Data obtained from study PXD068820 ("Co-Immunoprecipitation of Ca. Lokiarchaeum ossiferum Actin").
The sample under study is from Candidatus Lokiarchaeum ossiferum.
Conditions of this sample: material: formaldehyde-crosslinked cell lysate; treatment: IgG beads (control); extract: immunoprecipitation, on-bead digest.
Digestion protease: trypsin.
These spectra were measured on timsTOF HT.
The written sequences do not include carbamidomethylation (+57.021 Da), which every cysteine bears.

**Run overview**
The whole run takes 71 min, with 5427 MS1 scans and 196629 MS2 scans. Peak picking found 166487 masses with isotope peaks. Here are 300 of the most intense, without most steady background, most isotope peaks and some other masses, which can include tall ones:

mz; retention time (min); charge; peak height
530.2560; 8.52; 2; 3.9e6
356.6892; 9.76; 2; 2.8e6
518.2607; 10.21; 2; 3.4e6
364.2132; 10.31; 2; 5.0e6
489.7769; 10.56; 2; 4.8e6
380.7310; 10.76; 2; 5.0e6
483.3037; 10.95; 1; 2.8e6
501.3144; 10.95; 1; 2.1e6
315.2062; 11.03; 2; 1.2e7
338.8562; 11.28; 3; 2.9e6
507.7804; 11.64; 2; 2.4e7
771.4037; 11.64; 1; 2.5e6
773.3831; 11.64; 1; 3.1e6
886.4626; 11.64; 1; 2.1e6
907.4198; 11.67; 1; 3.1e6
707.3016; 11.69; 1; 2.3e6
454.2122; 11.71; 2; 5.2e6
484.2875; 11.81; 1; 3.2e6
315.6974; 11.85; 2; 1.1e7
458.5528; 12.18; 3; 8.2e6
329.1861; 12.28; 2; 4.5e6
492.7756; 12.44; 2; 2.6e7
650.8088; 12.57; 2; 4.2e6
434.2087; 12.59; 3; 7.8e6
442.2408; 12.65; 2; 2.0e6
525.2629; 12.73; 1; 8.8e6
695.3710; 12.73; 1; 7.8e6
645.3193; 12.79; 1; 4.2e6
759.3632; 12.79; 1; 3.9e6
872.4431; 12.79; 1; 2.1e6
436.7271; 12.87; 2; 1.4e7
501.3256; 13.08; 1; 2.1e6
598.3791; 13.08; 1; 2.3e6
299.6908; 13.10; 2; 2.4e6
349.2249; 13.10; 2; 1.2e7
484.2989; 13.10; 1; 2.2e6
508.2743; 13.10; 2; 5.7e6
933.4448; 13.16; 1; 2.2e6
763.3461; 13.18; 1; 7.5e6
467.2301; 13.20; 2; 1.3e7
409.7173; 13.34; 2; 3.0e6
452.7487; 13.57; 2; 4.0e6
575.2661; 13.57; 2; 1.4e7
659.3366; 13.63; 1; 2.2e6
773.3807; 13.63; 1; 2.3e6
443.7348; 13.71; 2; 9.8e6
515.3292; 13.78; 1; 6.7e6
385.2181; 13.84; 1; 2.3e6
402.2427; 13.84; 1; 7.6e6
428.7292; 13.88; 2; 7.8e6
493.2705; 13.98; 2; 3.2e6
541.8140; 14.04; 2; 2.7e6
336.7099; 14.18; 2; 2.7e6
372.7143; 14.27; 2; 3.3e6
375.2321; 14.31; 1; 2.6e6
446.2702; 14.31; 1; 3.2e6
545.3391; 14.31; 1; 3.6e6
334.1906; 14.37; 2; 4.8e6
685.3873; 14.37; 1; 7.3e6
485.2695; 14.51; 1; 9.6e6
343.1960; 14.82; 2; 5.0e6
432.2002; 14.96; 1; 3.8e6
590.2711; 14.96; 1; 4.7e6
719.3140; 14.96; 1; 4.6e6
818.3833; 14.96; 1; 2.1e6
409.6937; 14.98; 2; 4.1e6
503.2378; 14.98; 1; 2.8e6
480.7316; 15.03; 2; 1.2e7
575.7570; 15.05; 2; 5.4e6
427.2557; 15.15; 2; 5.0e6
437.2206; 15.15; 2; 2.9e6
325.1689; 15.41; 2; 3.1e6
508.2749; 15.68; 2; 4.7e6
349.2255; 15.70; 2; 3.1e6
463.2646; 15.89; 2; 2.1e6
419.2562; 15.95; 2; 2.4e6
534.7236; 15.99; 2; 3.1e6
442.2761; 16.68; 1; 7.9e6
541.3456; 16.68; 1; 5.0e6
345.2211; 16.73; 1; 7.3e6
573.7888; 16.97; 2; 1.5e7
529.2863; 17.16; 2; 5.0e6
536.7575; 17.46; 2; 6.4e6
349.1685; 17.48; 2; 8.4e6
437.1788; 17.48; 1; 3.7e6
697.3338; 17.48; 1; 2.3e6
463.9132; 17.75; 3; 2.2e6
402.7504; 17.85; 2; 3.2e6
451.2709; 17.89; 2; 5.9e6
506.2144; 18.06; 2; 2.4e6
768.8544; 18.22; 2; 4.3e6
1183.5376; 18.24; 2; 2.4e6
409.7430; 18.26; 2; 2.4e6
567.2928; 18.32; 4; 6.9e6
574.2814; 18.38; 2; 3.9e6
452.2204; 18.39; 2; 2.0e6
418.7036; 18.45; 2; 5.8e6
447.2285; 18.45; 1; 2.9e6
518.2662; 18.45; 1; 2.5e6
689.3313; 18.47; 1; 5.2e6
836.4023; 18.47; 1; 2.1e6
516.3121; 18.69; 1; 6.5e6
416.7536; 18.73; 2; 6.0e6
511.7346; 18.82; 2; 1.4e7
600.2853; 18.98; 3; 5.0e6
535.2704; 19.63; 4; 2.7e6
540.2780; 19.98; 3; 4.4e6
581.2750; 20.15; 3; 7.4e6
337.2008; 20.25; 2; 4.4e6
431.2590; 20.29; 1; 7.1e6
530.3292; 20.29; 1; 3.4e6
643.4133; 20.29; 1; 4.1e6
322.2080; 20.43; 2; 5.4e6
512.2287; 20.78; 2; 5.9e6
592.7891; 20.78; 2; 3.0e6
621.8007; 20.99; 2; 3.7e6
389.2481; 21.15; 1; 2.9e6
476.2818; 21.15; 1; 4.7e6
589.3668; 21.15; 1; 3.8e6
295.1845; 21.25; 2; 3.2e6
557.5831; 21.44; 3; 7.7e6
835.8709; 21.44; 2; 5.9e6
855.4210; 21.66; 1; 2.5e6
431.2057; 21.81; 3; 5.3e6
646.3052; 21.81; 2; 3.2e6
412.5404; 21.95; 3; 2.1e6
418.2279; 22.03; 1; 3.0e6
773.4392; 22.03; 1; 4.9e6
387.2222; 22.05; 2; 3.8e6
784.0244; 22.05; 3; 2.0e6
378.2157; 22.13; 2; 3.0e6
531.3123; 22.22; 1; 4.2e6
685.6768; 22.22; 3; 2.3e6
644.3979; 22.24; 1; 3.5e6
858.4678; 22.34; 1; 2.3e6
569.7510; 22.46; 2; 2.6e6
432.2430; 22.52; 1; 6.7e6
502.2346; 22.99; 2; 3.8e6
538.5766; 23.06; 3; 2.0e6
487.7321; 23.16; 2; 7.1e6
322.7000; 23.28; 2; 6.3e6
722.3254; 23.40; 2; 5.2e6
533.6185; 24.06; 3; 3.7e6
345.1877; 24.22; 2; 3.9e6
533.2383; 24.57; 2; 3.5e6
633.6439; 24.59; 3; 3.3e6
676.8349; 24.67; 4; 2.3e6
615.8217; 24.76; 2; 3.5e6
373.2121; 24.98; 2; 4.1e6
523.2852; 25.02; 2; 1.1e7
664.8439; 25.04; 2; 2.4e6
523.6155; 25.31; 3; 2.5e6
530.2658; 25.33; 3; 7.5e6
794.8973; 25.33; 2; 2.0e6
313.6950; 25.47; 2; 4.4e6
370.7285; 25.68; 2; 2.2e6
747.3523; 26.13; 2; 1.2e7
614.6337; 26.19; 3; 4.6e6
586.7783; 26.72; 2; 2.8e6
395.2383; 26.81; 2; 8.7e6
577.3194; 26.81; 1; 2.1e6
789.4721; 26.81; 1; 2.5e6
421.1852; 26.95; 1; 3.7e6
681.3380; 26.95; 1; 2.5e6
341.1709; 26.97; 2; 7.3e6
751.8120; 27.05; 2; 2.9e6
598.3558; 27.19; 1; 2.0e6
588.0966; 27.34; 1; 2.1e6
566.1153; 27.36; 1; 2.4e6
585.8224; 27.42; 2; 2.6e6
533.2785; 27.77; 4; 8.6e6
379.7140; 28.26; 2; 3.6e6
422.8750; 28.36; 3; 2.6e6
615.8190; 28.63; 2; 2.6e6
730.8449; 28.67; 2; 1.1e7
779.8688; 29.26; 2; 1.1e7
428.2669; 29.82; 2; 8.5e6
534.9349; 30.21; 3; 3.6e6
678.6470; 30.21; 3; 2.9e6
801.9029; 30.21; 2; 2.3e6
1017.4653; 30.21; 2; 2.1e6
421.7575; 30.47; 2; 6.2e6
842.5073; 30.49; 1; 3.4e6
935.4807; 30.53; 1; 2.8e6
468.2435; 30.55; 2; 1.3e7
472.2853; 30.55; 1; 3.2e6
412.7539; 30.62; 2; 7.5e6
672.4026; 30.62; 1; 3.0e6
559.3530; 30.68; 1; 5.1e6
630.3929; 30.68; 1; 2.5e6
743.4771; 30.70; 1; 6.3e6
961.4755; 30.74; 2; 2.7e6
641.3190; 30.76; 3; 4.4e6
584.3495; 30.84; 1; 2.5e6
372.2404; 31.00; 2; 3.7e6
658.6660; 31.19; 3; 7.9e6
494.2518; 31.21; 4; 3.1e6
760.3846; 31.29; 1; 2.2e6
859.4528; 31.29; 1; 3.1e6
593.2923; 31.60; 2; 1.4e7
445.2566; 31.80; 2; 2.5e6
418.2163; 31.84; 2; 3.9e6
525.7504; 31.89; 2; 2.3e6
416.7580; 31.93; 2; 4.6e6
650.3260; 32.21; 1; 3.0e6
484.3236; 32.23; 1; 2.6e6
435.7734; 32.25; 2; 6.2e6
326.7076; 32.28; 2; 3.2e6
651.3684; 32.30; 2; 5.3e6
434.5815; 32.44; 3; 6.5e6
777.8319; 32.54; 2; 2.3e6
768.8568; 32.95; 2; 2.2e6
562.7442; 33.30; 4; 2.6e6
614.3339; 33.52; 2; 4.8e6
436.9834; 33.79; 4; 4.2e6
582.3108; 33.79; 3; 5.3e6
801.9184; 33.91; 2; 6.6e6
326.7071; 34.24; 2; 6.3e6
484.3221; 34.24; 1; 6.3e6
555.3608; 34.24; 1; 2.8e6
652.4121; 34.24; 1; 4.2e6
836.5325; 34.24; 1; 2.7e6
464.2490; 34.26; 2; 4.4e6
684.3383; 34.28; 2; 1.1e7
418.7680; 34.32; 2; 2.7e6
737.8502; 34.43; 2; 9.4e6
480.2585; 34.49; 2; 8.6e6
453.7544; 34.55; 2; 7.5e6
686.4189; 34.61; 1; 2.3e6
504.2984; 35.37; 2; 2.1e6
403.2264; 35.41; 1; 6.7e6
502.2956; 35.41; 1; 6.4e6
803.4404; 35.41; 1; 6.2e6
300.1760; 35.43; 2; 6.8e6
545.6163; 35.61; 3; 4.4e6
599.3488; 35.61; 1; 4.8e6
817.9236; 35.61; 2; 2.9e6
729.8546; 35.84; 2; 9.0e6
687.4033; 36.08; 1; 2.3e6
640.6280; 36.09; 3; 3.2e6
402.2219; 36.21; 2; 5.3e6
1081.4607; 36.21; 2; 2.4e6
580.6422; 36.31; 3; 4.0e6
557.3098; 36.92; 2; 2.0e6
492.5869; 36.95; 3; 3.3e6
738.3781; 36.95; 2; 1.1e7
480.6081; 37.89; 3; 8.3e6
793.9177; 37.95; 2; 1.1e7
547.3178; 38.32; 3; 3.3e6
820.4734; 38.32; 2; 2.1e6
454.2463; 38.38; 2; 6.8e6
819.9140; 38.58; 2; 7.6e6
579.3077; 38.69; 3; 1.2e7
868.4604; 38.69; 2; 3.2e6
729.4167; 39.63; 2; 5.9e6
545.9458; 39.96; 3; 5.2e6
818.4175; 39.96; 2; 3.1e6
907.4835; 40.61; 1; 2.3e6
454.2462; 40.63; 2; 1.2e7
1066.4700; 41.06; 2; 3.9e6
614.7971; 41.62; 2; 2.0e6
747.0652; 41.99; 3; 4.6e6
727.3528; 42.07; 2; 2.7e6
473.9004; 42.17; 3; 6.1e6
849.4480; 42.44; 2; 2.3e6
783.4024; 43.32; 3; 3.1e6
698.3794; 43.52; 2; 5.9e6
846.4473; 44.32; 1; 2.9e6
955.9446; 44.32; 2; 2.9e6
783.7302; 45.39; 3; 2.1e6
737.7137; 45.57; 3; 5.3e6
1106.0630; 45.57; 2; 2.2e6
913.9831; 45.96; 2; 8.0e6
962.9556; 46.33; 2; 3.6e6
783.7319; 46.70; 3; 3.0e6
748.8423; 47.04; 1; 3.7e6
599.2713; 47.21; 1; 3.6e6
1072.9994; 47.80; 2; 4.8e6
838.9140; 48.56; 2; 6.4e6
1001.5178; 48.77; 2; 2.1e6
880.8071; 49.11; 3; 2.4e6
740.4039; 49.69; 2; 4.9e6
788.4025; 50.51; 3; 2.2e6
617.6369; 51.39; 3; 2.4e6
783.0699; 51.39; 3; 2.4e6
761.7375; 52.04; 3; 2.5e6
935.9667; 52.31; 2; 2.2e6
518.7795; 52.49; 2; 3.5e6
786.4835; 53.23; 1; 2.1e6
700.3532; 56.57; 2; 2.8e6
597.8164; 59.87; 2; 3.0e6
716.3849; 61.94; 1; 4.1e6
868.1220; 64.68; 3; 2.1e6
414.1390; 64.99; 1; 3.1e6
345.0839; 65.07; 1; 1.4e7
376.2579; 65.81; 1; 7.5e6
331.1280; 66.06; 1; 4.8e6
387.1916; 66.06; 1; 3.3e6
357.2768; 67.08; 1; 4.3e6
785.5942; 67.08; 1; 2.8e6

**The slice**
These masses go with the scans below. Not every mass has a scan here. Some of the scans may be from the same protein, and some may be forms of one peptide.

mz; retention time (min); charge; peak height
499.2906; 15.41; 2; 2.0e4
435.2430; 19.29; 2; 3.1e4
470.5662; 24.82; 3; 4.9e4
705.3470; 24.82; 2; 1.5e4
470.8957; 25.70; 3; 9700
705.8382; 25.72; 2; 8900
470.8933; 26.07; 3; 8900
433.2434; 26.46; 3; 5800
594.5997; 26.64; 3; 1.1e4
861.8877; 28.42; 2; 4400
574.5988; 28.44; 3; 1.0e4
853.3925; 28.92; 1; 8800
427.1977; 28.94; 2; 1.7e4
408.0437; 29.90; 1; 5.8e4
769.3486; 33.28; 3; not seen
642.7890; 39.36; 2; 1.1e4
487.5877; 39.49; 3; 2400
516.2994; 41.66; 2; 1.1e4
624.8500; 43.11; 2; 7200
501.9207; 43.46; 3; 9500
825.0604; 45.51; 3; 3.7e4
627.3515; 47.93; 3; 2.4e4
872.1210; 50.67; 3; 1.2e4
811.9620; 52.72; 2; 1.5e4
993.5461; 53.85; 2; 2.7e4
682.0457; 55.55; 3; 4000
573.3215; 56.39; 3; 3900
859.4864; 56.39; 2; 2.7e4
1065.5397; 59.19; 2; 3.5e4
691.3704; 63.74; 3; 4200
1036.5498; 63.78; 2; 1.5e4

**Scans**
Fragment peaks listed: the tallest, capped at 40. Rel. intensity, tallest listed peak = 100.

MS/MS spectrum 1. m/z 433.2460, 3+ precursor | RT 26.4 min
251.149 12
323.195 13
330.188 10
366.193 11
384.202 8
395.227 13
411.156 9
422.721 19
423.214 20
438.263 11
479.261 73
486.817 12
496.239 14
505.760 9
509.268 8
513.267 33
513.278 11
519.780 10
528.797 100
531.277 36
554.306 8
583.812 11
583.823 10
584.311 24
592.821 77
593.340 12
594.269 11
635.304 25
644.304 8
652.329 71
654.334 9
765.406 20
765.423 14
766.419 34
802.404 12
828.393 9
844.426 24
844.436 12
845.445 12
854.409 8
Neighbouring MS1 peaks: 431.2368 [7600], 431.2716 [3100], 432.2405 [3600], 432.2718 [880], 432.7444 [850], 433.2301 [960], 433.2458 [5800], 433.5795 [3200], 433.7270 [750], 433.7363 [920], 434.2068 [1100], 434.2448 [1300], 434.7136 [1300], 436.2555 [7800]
Best hit: IQVIADETRPR
Assignment confidence: 0.90
Protein: Putative methylthioribose-1-phosphate isomerase (NEF87_003873, A0ABY6HVN6)
What each peak is: y7 (844.426); y7^2 (422.721); y8^2 +I (479.261); y9^2 +V (528.797); y10^2 +Q (592.821); y9-H2O^2 (519.780); y10-H2O^2 (583.823); y10-NH3^2 (584.311)

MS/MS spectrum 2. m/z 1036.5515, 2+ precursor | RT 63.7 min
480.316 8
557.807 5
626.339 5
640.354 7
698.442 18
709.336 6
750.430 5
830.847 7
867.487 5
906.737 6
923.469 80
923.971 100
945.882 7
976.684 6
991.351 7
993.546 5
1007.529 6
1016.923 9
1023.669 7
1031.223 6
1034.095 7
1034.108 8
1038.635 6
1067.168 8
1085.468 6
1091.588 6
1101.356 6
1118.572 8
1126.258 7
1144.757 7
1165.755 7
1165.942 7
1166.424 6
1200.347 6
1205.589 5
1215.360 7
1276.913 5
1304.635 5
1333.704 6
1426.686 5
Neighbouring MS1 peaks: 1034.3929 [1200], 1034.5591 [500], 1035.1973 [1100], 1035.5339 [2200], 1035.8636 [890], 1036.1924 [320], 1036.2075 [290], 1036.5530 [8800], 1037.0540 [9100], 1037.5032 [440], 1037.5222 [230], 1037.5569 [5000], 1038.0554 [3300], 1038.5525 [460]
Best hit: IIPVGCVGACFAEPILDIK
Assignment confidence: 0.90
Protein: 4Fe-4S ferredoxin-type domain-containing protein (NEF87_001208, A0ABY6HN34)
What each peak is: y6 (698.442); y12 (1333.704); y17^2 (923.469); b5 (480.316); b6 +C (640.354); b9 +VGA (867.487); y17^2 isotope (923.971)

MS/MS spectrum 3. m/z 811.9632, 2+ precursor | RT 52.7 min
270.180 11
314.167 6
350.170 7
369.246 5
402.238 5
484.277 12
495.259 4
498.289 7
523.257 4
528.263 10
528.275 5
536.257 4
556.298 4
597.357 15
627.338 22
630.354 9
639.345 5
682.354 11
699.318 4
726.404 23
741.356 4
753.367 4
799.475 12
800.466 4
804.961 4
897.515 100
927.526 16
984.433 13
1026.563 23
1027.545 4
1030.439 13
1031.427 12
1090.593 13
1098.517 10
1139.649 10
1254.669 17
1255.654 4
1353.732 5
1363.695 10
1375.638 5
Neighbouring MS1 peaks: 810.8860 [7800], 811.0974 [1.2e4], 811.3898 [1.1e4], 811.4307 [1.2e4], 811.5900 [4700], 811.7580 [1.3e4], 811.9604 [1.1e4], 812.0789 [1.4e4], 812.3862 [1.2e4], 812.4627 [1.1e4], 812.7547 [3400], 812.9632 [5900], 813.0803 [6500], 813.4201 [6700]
Best hit: AVVVDLEPAVVENIR
Assignment confidence: 0.99
Protein: Tubulin-like protein CetZ (NEF87_000710, A0ABY6HLN7)
What each peak is: y5 (630.354); y7 +AV (800.466); y8 +P (897.515); y9 +E (1026.563); y10 +L (1139.649); y11 +D (1254.669); y12 +V (1353.732); b3 +AVV (270.180); b4 +V (369.246); b5 +D (484.277); b6 +L (597.357); b7 +E (726.404)

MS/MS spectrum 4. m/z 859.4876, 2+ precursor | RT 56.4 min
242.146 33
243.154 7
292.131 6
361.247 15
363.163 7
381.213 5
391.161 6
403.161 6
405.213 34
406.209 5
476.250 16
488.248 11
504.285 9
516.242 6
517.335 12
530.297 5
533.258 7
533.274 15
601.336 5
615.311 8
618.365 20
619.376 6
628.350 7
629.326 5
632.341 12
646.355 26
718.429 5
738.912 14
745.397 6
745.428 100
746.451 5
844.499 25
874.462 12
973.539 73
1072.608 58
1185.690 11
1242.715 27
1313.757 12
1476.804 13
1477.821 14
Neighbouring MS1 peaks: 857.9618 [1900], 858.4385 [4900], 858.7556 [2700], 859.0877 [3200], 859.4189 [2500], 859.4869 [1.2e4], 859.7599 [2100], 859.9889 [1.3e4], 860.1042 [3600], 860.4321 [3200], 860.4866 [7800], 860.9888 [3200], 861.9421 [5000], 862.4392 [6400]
Best hit: IQYAGLVEVPMGVTIK
Assignment confidence: 0.99
Protein: 4Fe-4S ferredoxin-type domain-containing protein (NEF87_001208, A0ABY6HN34)
What each peak is: y3 +TIK (361.247); y5 +GV (517.335); y8 +VPM (844.499); y10 +VE (1072.608); y11 +L (1185.690); y12 +G (1242.715); y13 +A (1313.757); y14 +Y (1476.804); y14^2 (738.912); b2 +IQ (242.146); b3 +Y (405.213); b4 +A (476.250); b5 +G (533.274); b6 +L (646.355); b7 +V (745.428); b8 +E (874.462); b9 +V (973.539); b5-NH3 (516.242); b6-H2O (628.350); b6-NH3 (629.326); a6 (618.365); internal-QY (292.131)

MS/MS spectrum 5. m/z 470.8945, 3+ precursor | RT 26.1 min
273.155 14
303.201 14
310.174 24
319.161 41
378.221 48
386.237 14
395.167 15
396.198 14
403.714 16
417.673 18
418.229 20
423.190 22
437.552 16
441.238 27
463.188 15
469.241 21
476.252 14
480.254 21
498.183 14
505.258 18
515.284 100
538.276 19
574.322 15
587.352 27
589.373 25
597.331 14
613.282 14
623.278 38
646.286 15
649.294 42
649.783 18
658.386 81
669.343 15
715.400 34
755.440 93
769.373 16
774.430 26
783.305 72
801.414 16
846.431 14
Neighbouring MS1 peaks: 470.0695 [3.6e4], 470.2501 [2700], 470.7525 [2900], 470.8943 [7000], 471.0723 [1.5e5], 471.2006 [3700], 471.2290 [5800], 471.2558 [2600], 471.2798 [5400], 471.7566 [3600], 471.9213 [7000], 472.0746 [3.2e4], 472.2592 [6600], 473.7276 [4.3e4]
Best hit: ICAEHGIDPVN[+0.9840]GK
Assignment confidence: 0.60
Protein: Tubulin-like protein CetZ (NEF87_000710, A0ABY6HLN7), if the peptide is right
What each peak is: y3 +N[+0.9840]GK (319.161); y4 +V (418.229); y5 +P (515.284); y9^2 (469.241); y12^2 +CAE (649.294); y6-NH3 (613.282); internal-AEHG (395.167)

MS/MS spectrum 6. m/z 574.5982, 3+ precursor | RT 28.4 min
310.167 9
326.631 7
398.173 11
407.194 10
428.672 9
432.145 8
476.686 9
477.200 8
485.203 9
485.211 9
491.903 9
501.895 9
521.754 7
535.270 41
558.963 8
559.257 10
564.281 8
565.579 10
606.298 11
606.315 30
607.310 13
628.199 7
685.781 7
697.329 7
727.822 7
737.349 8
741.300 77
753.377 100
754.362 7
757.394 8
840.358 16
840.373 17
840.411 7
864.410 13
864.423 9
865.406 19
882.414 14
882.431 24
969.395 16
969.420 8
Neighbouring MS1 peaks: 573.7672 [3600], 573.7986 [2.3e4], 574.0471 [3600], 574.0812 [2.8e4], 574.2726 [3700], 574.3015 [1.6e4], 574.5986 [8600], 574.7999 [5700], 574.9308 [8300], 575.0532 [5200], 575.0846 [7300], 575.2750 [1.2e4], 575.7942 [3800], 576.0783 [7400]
Best hit: ISHCENVEFASDVSK
Assignment confidence: 0.90
Protein: Uncharacterized protein (NEF87_000650, A0ABY6HLI5)
What each peak is: y5 (535.270); y6 +A (606.315); y7 +F (753.377); y8 +E (882.414); b6 (741.300); b7 +V (840.373); b8 +E (969.420); b8^2 (485.211); y8-H2O (864.410); y8-NH3 (865.406); b8-NH3^2 (476.686)

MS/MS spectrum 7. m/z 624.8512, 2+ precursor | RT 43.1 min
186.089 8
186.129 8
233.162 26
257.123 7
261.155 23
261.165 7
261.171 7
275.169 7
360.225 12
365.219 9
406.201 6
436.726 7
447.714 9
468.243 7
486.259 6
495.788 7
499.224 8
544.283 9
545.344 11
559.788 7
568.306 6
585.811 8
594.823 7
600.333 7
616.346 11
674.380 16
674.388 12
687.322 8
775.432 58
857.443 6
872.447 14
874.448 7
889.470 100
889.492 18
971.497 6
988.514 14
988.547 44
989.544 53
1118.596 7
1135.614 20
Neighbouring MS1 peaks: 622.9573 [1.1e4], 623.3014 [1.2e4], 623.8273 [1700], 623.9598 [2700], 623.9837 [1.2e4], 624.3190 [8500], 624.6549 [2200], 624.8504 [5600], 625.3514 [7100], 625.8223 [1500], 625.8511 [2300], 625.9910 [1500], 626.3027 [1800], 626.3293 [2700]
Best hit: IFVNTEGSILR
Assignment confidence: 0.99
Protein: TldD/PmbA family protein (NEF87_004482, A0ABY6HXE4)
What each peak is: y5 (545.344); y6 +E (674.380); y7 +T (775.432); y8 +N (889.470); y9 +V (988.547); y10 +F (1135.614); y10^2 (568.306); b2 +IF (261.155); b3 +V (360.225); y8-NH3 (872.447); y8-NH3^2 (436.726); y9-NH3 (971.497); y9-NH3^2 (486.259); y10-NH3 (1118.596); y10-NH3^2 (559.788); b6-NH3 (687.322); a2 (233.162); prec-NH3^2 (616.346); y9 isotope (989.544)

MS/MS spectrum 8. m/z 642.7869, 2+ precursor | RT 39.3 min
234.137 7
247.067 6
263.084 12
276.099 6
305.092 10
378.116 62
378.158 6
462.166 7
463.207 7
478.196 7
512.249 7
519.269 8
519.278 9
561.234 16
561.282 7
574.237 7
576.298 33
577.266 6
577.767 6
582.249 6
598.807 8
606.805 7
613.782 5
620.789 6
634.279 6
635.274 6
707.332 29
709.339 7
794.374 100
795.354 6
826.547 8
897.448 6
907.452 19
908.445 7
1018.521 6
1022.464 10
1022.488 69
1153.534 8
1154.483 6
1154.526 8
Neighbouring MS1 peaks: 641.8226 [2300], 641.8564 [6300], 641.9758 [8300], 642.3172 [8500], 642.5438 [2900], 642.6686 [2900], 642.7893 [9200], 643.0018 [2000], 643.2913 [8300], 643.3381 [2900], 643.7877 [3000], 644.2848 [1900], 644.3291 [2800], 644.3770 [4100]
Best hit: MMDISMGDAVSK
Assignment confidence: 0.99
Protein: Uncharacterized protein (NEF87_000650, A0ABY6HLI5)
What each peak is: y5 (519.278); y6 +G (576.298); y7 +M (707.332); y8 +S (794.374); y9 +I (907.452); y10 +D (1022.488); y11 +M (1153.534); y11^2 (577.266); b2 +MM (263.084); b3 +D (378.116); prec-NH3^2 (634.279); y11^2 isotope (577.767)

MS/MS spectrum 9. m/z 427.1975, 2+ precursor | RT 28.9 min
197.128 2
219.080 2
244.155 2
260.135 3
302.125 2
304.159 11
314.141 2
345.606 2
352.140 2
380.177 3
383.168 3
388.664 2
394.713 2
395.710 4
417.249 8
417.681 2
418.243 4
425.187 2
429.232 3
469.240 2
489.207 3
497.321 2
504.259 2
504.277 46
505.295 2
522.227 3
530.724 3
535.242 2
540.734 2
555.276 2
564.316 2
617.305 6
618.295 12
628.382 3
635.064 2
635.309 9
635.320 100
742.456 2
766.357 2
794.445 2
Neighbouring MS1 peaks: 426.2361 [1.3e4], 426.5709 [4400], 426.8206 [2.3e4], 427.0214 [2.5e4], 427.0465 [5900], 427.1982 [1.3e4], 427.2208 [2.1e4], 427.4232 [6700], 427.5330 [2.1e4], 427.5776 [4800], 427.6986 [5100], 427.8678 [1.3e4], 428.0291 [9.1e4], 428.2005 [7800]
Best hit: SMMSLER
Assignment confidence: 0.99
Protein: 4Fe-4S ferredoxin-type domain-containing protein (NEF87_001208, A0ABY6HN34)
What each peak is: y2 +ER (304.159); y3 +L (417.249); y4 +S (504.277); y5 +M (635.320); y6 +M (766.357); b2 +SM (219.080); y5-H2O (617.305); y5-NH3 (618.295)

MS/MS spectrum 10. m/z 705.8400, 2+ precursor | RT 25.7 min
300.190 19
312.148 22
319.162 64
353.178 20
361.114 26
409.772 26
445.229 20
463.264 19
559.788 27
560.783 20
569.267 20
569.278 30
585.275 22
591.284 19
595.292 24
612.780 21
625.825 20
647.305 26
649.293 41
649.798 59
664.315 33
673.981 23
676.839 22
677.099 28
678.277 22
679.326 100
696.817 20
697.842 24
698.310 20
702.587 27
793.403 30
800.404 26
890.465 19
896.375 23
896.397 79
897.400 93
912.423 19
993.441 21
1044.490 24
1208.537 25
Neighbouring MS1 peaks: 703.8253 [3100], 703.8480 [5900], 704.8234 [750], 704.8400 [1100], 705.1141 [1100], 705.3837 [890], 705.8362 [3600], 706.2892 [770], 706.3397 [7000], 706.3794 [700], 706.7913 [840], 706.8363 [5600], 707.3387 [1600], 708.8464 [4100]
Best hit: unassigned

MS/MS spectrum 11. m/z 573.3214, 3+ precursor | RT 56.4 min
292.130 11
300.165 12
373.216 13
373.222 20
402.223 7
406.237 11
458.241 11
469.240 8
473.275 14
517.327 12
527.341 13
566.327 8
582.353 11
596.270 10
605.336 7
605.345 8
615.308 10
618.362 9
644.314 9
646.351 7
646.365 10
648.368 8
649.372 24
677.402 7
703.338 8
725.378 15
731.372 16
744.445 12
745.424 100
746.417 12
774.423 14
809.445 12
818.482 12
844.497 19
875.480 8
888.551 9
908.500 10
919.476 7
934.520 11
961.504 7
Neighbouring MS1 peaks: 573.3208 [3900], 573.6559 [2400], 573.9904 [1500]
Same neutral mass as scan 4, at another charge and at about the same time. Shared peaks include that scan's b6, b7, y5 and y8.
Best hit: IQYAGLVEVPMGVTIK
Assignment confidence: 0.90
Protein: 4Fe-4S ferredoxin-type domain-containing protein (NEF87_001208, A0ABY6HN34)
What each peak is: y5 (517.327); y6 +M (648.368); y7^2 +P (373.216); y8 +V (844.497); b6 (646.351); b7 +V (745.424); b4-H2O (458.241)

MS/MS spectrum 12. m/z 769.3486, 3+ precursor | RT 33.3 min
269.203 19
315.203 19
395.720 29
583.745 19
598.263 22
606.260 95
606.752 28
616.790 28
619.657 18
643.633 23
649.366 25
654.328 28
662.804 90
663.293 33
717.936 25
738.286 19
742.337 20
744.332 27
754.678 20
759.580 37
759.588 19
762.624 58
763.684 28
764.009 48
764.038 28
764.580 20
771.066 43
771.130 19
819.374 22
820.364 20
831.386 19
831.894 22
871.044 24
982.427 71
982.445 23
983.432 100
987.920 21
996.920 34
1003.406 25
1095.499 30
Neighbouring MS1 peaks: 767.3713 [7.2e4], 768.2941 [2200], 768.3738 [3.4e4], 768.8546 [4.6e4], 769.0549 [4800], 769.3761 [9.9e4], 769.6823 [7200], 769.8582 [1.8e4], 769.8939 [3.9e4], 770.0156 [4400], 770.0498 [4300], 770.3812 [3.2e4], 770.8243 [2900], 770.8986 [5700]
Best hit: YFRDEYEAHLYENTCPAK
Assignment confidence: 0.90
Protein: 4Fe-4S ferredoxin-type domain-containing protein (NEF87_001208, A0ABY6HN34)
What each peak is: y3 +PAK (315.203); y7 (819.374); y8 +Y (982.427); y9 +L (1095.499); y10^2 +H (616.790); b7 (1003.406); b9^2 +AH (606.260); b10^2 +L (662.804); b11^2 +Y (744.332)

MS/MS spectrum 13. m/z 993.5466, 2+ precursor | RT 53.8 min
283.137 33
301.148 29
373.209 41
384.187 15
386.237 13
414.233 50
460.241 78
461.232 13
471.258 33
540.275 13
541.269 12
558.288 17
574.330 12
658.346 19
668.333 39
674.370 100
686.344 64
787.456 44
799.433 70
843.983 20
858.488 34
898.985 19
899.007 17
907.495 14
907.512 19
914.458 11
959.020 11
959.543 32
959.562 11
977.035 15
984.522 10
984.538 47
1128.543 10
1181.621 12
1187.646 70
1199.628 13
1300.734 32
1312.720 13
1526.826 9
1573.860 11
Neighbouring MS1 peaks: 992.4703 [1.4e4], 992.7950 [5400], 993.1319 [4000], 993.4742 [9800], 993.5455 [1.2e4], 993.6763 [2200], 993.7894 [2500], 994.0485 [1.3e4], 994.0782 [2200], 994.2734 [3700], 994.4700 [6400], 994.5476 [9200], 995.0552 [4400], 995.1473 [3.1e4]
Best hit: ATQIGSQIDLTAITLSPEK
Assignment confidence: 0.99
Protein: 4Fe-4S ferredoxin-type domain-containing protein (NEF87_001208, A0ABY6HN34)
What each peak is: y3 +PEK (373.209); y4 +S (460.241); y6 +TL (674.370); y7 +I (787.456); y8 +A (858.488); y9 +T (959.543); y11 +DL (1187.646); y12 +I (1300.734); y17^2 (907.495); b3 +ATQ (301.148); b4 +I (414.233); b5 +G (471.258); b6 +S (558.288); b7 +Q (686.344); b8 +I (799.433); b9 +D (914.458); b12 +LTA (1199.628); b13 +I (1312.720); b15 +TL (1526.826); y17-NH3^2 (898.985); b3-H2O (283.137); b6-H2O (540.275); b6-NH3 (541.269); b7-H2O (668.333); b12-H2O (1181.621); a4 (386.237); prec-H2O^2 (984.538)

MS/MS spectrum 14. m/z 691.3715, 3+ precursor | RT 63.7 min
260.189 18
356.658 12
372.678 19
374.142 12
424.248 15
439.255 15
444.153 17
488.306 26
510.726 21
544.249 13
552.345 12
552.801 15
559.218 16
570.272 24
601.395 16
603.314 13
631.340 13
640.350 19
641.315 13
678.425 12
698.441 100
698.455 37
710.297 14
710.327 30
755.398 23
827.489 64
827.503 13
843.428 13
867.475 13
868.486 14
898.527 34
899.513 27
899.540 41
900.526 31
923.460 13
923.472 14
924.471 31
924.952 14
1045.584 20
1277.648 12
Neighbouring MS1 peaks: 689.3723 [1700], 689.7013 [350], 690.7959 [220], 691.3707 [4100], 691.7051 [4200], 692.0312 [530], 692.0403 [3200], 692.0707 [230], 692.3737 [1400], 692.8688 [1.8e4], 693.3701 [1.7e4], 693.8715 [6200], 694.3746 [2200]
Same neutral mass as scan 2, at another charge and at about the same time. Shared peaks include scan 2's b6, b9, y6 and y17^2.
Best hit: IIPVGCVGACFAEPILDIK
Assignment confidence: 0.99
Protein: 4Fe-4S ferredoxin-type domain-containing protein (NEF87_001208, A0ABY6HN34)
What each peak is: y4 (488.306); y5 +I (601.395); y6 +P (698.441); y7 +E (827.489); y8 +A (898.527); y9 +F (1045.584); y10^2 +C (603.314); y17^2 (923.460); b6 (640.350); b9 +VGA (867.475); internal-PILD (439.255); internal-PVGCVG (570.272)

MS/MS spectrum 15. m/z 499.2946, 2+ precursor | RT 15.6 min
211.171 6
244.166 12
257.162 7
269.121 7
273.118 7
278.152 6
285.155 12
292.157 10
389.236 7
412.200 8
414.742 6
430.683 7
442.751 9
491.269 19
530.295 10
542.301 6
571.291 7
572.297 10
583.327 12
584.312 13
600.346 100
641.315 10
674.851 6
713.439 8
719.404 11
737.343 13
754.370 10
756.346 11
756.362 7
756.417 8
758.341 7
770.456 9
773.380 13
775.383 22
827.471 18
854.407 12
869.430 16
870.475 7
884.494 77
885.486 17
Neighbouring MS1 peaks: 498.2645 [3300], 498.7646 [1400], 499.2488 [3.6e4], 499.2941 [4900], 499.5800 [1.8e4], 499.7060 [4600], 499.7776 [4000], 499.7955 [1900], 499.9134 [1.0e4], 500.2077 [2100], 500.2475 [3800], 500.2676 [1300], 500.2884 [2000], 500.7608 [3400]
Best hit: IGGGIPNNKK
Assignment confidence: 0.99
Protein: 4Fe-4S ferredoxin-type domain-containing protein (NEF87_001208, A0ABY6HN34)
What each peak is: y5 (600.346); y7 +GI (770.456); y8 +G (827.471); y9 +G (884.494); y9^2 (442.751); b4 (285.155); a4 (257.162)

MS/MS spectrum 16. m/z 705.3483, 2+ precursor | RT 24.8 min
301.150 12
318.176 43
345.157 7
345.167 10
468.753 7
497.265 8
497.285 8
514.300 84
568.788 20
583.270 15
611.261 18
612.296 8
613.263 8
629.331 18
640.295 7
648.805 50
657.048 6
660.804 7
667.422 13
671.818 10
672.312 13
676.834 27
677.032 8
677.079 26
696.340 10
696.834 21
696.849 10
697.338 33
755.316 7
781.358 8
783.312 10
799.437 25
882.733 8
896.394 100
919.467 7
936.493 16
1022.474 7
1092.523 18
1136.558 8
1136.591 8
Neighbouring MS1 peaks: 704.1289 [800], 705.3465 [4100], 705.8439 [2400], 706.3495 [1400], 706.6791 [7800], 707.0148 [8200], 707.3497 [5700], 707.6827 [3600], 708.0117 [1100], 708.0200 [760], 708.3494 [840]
Best hit: ICAEHGIDPVNGK
Assignment confidence: 0.99
Protein: Tubulin-like protein CetZ (NEF87_000710, A0ABY6HLN7)
What each peak is: y3 +NGK (318.176); y5 +PV (514.300); y6 +D (629.331); y8 +GI (799.437); y9 +H (936.493); y9^2 (468.753); y11 +AE (1136.558); y11^2 (568.788); y12^2 +C (648.805); b3 +ICA (345.157); b5 +EH (611.261); b7 +GI (781.358); b8 +D (896.394); b10 +PV (1092.523); y3-NH3 (301.150); y5-NH3 (497.265); y6-NH3 (612.296); y9-NH3 (919.467); y12-NH3^2 (640.295); a5 (583.270); prec-H2O^2 (696.340); prec-NH3^2 (696.834); prec-H2O^2 isotope (696.849); prec-NH3^2 isotope (697.338)

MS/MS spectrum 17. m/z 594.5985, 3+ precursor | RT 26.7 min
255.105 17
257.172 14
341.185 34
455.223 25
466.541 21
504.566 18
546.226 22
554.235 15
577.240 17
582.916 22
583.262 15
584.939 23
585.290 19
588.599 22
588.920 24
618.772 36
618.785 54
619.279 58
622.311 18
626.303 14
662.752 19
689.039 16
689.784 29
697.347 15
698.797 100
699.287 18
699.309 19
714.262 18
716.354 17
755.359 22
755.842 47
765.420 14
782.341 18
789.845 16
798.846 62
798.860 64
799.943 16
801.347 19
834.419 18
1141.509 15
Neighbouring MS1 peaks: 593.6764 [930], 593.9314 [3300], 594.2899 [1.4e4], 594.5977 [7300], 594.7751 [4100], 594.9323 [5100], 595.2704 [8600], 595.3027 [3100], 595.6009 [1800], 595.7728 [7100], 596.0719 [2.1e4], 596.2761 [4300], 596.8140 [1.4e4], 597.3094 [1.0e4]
Best hit: GQSICPFCNHYDRK
Assignment confidence: 0.55
Protein: Exosome complex component Csl4 (NEF87_001958, A0ABY6HQ78), if the peptide is right
What each peak is: y9^2 (618.785); y10^2 +C (698.797); y12^2 +SI (798.860); b5 (546.226); y10-H2O^2 (689.784); y12-H2O^2 (789.845); b3-H2O (255.105); prec-H2O^3 (588.599); prec-NH3^3 (588.920)

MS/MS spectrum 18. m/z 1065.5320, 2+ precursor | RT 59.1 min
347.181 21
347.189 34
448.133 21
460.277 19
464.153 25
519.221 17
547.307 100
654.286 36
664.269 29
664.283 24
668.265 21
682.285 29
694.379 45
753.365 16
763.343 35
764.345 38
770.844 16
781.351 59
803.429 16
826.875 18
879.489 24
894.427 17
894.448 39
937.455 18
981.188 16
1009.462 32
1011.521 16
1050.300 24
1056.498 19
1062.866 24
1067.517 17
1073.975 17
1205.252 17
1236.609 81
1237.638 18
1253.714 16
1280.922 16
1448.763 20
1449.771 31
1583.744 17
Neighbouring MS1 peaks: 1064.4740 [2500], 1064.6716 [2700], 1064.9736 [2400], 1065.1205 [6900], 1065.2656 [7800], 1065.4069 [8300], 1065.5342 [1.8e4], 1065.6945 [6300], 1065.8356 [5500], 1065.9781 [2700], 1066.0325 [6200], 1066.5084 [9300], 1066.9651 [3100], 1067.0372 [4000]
Best hit: YASCSIVLDNEALFSIAEK
Assignment confidence: 0.90
Protein: Tubulin-like protein CetZ (NEF87_000710, A0ABY6HLN7)
What each peak is: y3 +AEK (347.189); y4 +I (460.277); y5 +S (547.307); y6 +F (694.379); y11 (1236.609); y13 +VL (1448.763); b6 (682.285); b7 +V (781.351); b8 +L (894.448); b9 +D (1009.462); b14 (1583.744); b4-H2O (464.153); b6-H2O (664.269); b7-H2O (763.343); a6 (654.286); y13 isotope (1449.771)

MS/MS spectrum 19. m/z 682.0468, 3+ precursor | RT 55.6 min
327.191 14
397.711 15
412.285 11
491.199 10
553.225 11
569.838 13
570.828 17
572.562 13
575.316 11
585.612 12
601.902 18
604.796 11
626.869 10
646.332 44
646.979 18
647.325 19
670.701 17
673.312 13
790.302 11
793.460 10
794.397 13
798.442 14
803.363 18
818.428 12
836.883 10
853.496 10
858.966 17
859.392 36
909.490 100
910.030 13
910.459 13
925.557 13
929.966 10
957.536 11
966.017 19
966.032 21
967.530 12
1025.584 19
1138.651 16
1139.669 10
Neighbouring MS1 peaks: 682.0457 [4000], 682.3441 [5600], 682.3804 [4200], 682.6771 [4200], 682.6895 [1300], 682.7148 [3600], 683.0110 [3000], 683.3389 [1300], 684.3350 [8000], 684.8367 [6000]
Best hit: IITATRPTAVNLFWAVDR
Assignment confidence: 0.90
Protein: Putative methylthioribose-1-phosphate isomerase (NEF87_003873, A0ABY6HVN6)
What each peak is: y5 (646.332); y15^2 (858.966); y16^2 +T (909.490); y17^2 +I (966.032); b9 (925.557); b11 +VN (1138.651); b11^2 (569.838)

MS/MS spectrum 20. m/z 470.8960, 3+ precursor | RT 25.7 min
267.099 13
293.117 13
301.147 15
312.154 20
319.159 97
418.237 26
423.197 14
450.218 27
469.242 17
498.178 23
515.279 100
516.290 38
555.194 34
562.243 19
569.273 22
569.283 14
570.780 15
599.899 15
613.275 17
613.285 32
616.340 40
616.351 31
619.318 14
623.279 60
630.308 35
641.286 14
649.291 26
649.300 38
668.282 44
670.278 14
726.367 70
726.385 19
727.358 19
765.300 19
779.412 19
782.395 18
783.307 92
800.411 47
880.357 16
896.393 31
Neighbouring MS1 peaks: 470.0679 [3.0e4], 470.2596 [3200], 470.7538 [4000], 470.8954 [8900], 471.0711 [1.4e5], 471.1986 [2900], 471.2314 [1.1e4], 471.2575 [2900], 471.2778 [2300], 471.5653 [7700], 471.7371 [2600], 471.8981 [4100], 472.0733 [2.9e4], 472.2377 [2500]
Relative to scan 16, the neutral mass is about 0.98 Da heavier. The peaks in common include scan 16's b8. Shifted by that mass, divided by the ion's charge: that scan's y3 to 319.159, y5 to 515.279, y6 to 630.308, y8 to 800.411, y9^2 to 469.242.
Best hit: ICAEHGIDPVN[+0.9840]GK
Assignment confidence: 0.95
Protein: Tubulin-like protein CetZ (NEF87_000710, A0ABY6HLN7)
What each peak is: y3 +N[+0.9840]GK (319.159); y4 +V (418.237); y5 +P (515.279); y6 +D (630.308); y8 +GI (800.411); y9^2 +H (469.242); y11^2 +AE (569.283); y12^2 +C (649.300); b6 (668.282); b8 +ID (896.393); y6-NH3 (613.285); y7-NH3 (726.367); y8-H2O (782.395); internal-DPV (312.154); internal-HGID (423.197); internal-CAEH (498.178)

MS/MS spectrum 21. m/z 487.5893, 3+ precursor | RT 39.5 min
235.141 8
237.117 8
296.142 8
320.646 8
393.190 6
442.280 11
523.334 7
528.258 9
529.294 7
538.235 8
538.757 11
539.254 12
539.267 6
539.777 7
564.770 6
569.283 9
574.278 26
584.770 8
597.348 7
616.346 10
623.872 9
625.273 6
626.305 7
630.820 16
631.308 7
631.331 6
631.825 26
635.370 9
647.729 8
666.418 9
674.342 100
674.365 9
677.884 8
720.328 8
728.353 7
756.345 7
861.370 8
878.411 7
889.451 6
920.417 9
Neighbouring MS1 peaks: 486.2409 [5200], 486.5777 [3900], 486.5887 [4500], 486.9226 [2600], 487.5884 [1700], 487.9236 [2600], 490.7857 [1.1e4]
Best hit: YHNIPMYVVAPR selected as M+1
Assignment confidence: 0.50
Protein: Putative methylthioribose-1-phosphate isomerase (NEF87_003873, A0ABY6HVN6), if the peptide is right
What each peak is: y4 (442.280); b4 (528.258); b6 +PM (756.345); a6 (728.353)

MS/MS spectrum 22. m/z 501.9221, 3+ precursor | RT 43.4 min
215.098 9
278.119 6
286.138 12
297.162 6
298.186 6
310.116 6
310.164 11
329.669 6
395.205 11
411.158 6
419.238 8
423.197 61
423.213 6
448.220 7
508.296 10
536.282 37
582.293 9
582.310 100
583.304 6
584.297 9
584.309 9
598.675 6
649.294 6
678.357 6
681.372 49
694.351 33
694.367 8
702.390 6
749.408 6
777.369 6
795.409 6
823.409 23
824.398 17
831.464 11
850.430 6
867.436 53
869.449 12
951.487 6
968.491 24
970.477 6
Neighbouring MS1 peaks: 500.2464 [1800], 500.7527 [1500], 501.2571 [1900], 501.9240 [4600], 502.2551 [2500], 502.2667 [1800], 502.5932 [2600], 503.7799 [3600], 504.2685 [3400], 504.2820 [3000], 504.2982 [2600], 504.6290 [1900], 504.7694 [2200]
Best hit: HGDIITGEVYMIR
Assignment confidence: 0.99
Protein: Exosome complex component Csl4 (NEF87_001958, A0ABY6HQ78)
What each peak is: y3 +MIR (419.238); y4 +Y (582.310); y5 +V (681.372); y7 +GE (867.436); y8 +T (968.491); b3 +HGD (310.116); b4 +I (423.197); b5 +I (536.282); b7 +TG (694.351); b8 +E (823.409); b6-H2O^2 (310.164); a4 (395.205); internal-GDI (286.138)

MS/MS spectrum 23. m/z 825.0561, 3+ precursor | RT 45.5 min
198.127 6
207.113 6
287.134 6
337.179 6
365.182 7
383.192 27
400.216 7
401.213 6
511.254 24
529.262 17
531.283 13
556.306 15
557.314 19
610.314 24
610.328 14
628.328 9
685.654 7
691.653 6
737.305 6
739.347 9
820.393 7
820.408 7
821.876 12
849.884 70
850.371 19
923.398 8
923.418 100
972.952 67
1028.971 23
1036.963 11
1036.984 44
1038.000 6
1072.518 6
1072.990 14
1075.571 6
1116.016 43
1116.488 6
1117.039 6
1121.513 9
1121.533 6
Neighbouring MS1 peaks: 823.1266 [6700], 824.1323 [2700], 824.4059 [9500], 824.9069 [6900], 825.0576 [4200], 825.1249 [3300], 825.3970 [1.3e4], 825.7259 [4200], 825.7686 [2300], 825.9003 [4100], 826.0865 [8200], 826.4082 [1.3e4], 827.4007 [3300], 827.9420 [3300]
Best hit: ELSAQVFGDEYICAACKPTTGR
Assignment confidence: 0.90
Protein: Tubulin-like protein CetZ (NEF87_000710, A0ABY6HLN7)
What each peak is: y5 (531.283); y10 (1121.513); y15^2 (849.884); y16^2 +F (923.418); y17^2 +V (972.952); y18^2 +Q (1036.984); y20^2 +SA (1116.016); b5 (529.262); b6 +V (628.328); b4-H2O (383.192); b5-H2O (511.254); b6-H2O (610.314); internal-SAQ (287.134)

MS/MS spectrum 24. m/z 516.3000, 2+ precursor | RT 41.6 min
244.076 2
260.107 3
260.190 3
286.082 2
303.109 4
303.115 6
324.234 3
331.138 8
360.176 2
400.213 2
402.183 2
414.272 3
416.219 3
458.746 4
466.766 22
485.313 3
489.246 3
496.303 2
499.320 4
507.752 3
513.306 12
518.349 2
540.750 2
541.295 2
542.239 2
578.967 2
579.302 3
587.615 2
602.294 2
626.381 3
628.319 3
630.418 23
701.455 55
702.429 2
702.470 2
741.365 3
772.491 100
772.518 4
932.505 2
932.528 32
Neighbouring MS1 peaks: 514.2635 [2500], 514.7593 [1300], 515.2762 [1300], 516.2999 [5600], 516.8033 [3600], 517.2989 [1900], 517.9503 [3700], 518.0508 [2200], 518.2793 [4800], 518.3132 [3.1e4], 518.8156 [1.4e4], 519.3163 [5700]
Best hit: VCAAISGILK
Assignment confidence: 0.99
Protein: Exosome complex component Csl4 (NEF87_001958, A0ABY6HQ78)
What each peak is: y6 (630.418); y7 +A (701.455); y8 +A (772.491); y9 +C (932.528); y9^2 (466.766); b2 +VC (260.107); b3 +A (331.138); b4 +A (402.183); b6 +IS (602.294); y5-H2O (499.320)

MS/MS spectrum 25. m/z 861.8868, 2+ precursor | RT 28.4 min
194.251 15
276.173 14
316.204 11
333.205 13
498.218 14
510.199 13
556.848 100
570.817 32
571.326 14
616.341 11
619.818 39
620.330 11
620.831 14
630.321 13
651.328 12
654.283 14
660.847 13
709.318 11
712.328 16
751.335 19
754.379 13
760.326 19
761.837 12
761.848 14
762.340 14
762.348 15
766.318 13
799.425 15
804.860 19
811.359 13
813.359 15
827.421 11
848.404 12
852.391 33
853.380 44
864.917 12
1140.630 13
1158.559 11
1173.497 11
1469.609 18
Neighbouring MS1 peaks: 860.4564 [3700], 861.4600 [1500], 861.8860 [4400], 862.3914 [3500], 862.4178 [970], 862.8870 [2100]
Best hit: ISHCEN[+0.9840]VEFASDVSK
Assignment confidence: 0.40
Other possibilities: ISHCENVEFASDVSK selected as M+1, 0.10
Deamidation and a 13C precursor both add about 1 Da.
Protein: Uncharacterized protein (NEF87_000650, A0ABY6HLI5), if the peptide is right
What each peak is under the best match: y13^2 (761.837); b4 (498.218); prec-NH3^2 (853.380); y13^2 isotope (762.340)

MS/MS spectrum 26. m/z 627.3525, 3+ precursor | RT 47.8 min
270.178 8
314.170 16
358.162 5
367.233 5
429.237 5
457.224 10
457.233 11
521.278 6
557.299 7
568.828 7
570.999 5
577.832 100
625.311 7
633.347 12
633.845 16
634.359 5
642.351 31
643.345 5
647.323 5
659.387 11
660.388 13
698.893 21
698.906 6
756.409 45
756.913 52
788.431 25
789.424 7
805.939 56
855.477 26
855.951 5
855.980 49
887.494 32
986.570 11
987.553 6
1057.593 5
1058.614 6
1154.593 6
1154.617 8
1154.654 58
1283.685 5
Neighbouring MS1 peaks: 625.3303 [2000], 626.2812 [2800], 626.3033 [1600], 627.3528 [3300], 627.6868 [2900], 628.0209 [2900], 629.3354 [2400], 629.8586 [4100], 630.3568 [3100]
Compared with scan 3, this peptide measures about 257.12 Da heavier. The peaks in common include scan 3's b3. Shifted by that mass: that scan's y5 to 887.494 (y7 here), y7 to 1057.593 (y9 here), y8 to 1154.654 (y10 here), y9 to 1283.685 (y11 here).
Best hit: AVVVDLEPAVVENIREK
Assignment confidence: 0.99
Protein: Tubulin-like protein CetZ (NEF87_000710, A0ABY6HLN7)
What each peak is: y5 (659.387); y6 +E (788.431); y7 +V (887.494); y8 +V (986.570); y9 +A (1057.593); y10 +P (1154.654); y10^2 (577.832); y11 +E (1283.685); y11^2 (642.351); y12^2 +L (698.893); y13^2 +D (756.409); y14^2 +V (805.939); y15^2 +V (855.477); b3 +AVV (270.178); y10-H2O^2 (568.828); y11-H2O^2 (633.347); y11-NH3^2 (633.845); internal-VVD (314.170); internal-DLE (358.162); internal-PAVV (367.233); y13^2 isotope (756.913); y15^2 isotope (855.980)

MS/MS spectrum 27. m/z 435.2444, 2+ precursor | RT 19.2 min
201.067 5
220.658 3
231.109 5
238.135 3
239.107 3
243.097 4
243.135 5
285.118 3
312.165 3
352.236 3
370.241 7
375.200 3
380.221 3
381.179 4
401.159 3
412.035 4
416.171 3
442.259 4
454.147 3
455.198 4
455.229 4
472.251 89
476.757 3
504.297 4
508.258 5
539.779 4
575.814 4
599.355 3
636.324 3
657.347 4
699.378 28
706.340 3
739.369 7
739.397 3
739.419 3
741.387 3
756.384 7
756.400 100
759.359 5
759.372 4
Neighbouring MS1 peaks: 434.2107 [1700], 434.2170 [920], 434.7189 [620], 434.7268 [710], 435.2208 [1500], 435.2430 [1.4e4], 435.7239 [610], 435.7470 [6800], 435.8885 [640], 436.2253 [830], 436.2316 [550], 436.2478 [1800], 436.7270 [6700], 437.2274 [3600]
Against scan 15, this peptide measures about 128.10 Da lighter. Shifted by that mass: that scan's y5 to 472.251 (y4 here), y8 to 699.378 (y7 here), y9 to 756.400 (y8 here).
Best hit: IGGGIPNNK
Assignment confidence: 0.99
Protein: 4Fe-4S ferredoxin-type domain-containing protein (NEF87_001208, A0ABY6HN34)
What each peak is: y3 +NNK (375.200); y4 +P (472.251); y7 +GGI (699.378); y8 +G (756.400); y4-NH3 (455.229); y8-NH3 (739.369); b8-NH3 (706.340)

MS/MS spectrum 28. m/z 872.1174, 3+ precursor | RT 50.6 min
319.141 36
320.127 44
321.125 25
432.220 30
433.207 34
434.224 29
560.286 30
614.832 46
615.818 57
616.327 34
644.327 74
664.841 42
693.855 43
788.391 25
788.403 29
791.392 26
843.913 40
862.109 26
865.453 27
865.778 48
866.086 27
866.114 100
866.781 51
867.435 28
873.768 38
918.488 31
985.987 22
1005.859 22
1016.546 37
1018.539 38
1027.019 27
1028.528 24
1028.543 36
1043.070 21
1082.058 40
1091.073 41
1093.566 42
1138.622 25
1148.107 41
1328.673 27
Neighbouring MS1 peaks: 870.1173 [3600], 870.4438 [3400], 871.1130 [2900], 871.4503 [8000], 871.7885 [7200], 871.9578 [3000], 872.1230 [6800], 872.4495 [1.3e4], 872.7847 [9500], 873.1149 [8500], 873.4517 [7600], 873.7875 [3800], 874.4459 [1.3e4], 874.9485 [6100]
Best hit: IGTYMVAM[+15.9949]AAKYHNIPMYVVAPR selected as M+2
Assignment confidence: 0.15
Other possibilities: IGTYM[+15.9949]VAMAAKYHNIPMYVVAPR selected as M+2, 0.15
Positional isomers that this scan does not fully resolve.
Protein: Putative methylthioribose-1-phosphate isomerase (NEF87_003873, A0ABY6HVN6), if the peptide is right
What each peak is under the best match: y15^2 (865.453); y9-NH3 (1028.543); prec-NH3^3 (865.778); prec-NH3^3 isotope (866.114)

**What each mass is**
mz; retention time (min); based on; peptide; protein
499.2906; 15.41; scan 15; IGGGIPNNKK; 4Fe-4S ferredoxin-type domain-containing protein (A0ABY6HN34)
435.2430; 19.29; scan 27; IGGGIPNNK; 4Fe-4S ferredoxin-type domain-containing protein (A0ABY6HN34)
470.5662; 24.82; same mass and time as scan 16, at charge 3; ICAEHGIDPVNGK; Tubulin-like protein CetZ (A0ABY6HLN7)
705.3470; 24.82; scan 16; ICAEHGIDPVNGK; Tubulin-like protein CetZ (A0ABY6HLN7)
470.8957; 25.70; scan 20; ICAEHGIDPVN[+0.9840]GK; Tubulin-like protein CetZ (A0ABY6HLN7)
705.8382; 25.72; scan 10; unknown; -
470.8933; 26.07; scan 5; ICAEHGIDPVN[+0.9840]GK (uncertain); Tubulin-like protein CetZ (A0ABY6HLN7), if the peptide is right
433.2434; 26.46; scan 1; IQVIADETRPR; Putative methylthioribose-1-phosphate isomerase (A0ABY6HVN6)
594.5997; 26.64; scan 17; GQSICPFCNHYDRK (uncertain); Exosome complex component Csl4 (A0ABY6HQ78), if the peptide is right
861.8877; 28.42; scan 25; ISHCEN[+0.9840]VEFASDVSK (only a guess); Uncharacterized protein (A0ABY6HLI5), if the peptide is right
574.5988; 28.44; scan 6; ISHCENVEFASDVSK; Uncharacterized protein (A0ABY6HLI5)
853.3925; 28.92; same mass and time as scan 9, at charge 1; SMMSLER; 4Fe-4S ferredoxin-type domain-containing protein (A0ABY6HN34)
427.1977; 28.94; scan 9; SMMSLER; 4Fe-4S ferredoxin-type domain-containing protein (A0ABY6HN34)
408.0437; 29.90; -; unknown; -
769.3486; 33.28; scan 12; YFRDEYEAHLYENTCPAK; 4Fe-4S ferredoxin-type domain-containing protein (A0ABY6HN34)
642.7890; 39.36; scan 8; MMDISMGDAVSK; Uncharacterized protein (A0ABY6HLI5)
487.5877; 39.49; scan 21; YHNIPMYVVAPR selected as M+1 (uncertain); Putative methylthioribose-1-phosphate isomerase (A0ABY6HVN6), if the peptide is right
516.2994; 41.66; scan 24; VCAAISGILK; Exosome complex component Csl4 (A0ABY6HQ78)
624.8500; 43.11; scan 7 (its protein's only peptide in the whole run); IFVNTEGSILR; TldD/PmbA family protein (A0ABY6HXE4) (rests on one peptide)
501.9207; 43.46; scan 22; HGDIITGEVYMIR; Exosome complex component Csl4 (A0ABY6HQ78)
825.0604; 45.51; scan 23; ELSAQVFGDEYICAACKPTTGR; Tubulin-like protein CetZ (A0ABY6HLN7)
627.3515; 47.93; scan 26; AVVVDLEPAVVENIREK; Tubulin-like protein CetZ (A0ABY6HLN7)
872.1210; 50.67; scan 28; IGTYMVAM[+15.9949]AAKYHNIPMYVVAPR selected as M+2 (only a guess); Putative methylthioribose-1-phosphate isomerase (A0ABY6HVN6), if the peptide is right
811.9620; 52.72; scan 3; AVVVDLEPAVVENIR; Tubulin-like protein CetZ (A0ABY6HLN7)
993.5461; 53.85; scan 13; ATQIGSQIDLTAITLSPEK; 4Fe-4S ferredoxin-type domain-containing protein (A0ABY6HN34)
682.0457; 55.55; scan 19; IITATRPTAVNLFWAVDR; Putative methylthioribose-1-phosphate isomerase (A0ABY6HVN6)
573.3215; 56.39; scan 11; IQYAGLVEVPMGVTIK; 4Fe-4S ferredoxin-type domain-containing protein (A0ABY6HN34)
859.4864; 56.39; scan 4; IQYAGLVEVPMGVTIK; 4Fe-4S ferredoxin-type domain-containing protein (A0ABY6HN34)
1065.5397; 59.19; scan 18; YASCSIVLDNEALFSIAEK; Tubulin-like protein CetZ (A0ABY6HLN7)
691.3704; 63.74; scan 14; IIPVGCVGACFAEPILDIK; 4Fe-4S ferredoxin-type domain-containing protein (A0ABY6HN34)
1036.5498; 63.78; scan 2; IIPVGCVGACFAEPILDIK; 4Fe-4S ferredoxin-type domain-containing protein (A0ABY6HN34)

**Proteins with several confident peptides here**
- Scans 1 and 19: 2 peptides of Putative methylthioribose-1-phosphate isomerase (NEF87_003873, A0ABY6HVN6). These scans cover residues 85-102 and 185-195 of its 345 residues. Scans 21 and 28 may belong here too.
- Scans 2, 4, 9, 11, 12, 13, 14, 15 and 27: 7 peptides of 4Fe-4S ferredoxin-type domain-containing protein (NEF87_001208, A0ABY6HN34). These scans cover residues 6-24, 71-89, 399-414, 419-428, 529-535 and 562-579 of its 642 residues.
- Scans 3, 16, 18, 20, 23 and 26: 5 peptides of Tubulin-like protein CetZ (NEF87_000710, A0ABY6HLN7). These scans cover residues 25-37, 60-76, 191-209 and 284-305 of its 423 residues. Scan 5 may belong here too.
- Scans 6 and 8: 2 peptides of Uncharacterized protein (NEF87_000650, A0ABY6HLI5). These scans cover residues 31-42 and 95-109 of its 155 residues. Scan 25 may belong here too.
- Scans 22 and 24: 2 peptides of Exosome complex component Csl4 (NEF87_001958, A0ABY6HQ78). These scans cover residues 37-46 and 69-81 of its 198 residues. Scan 17 may belong here too.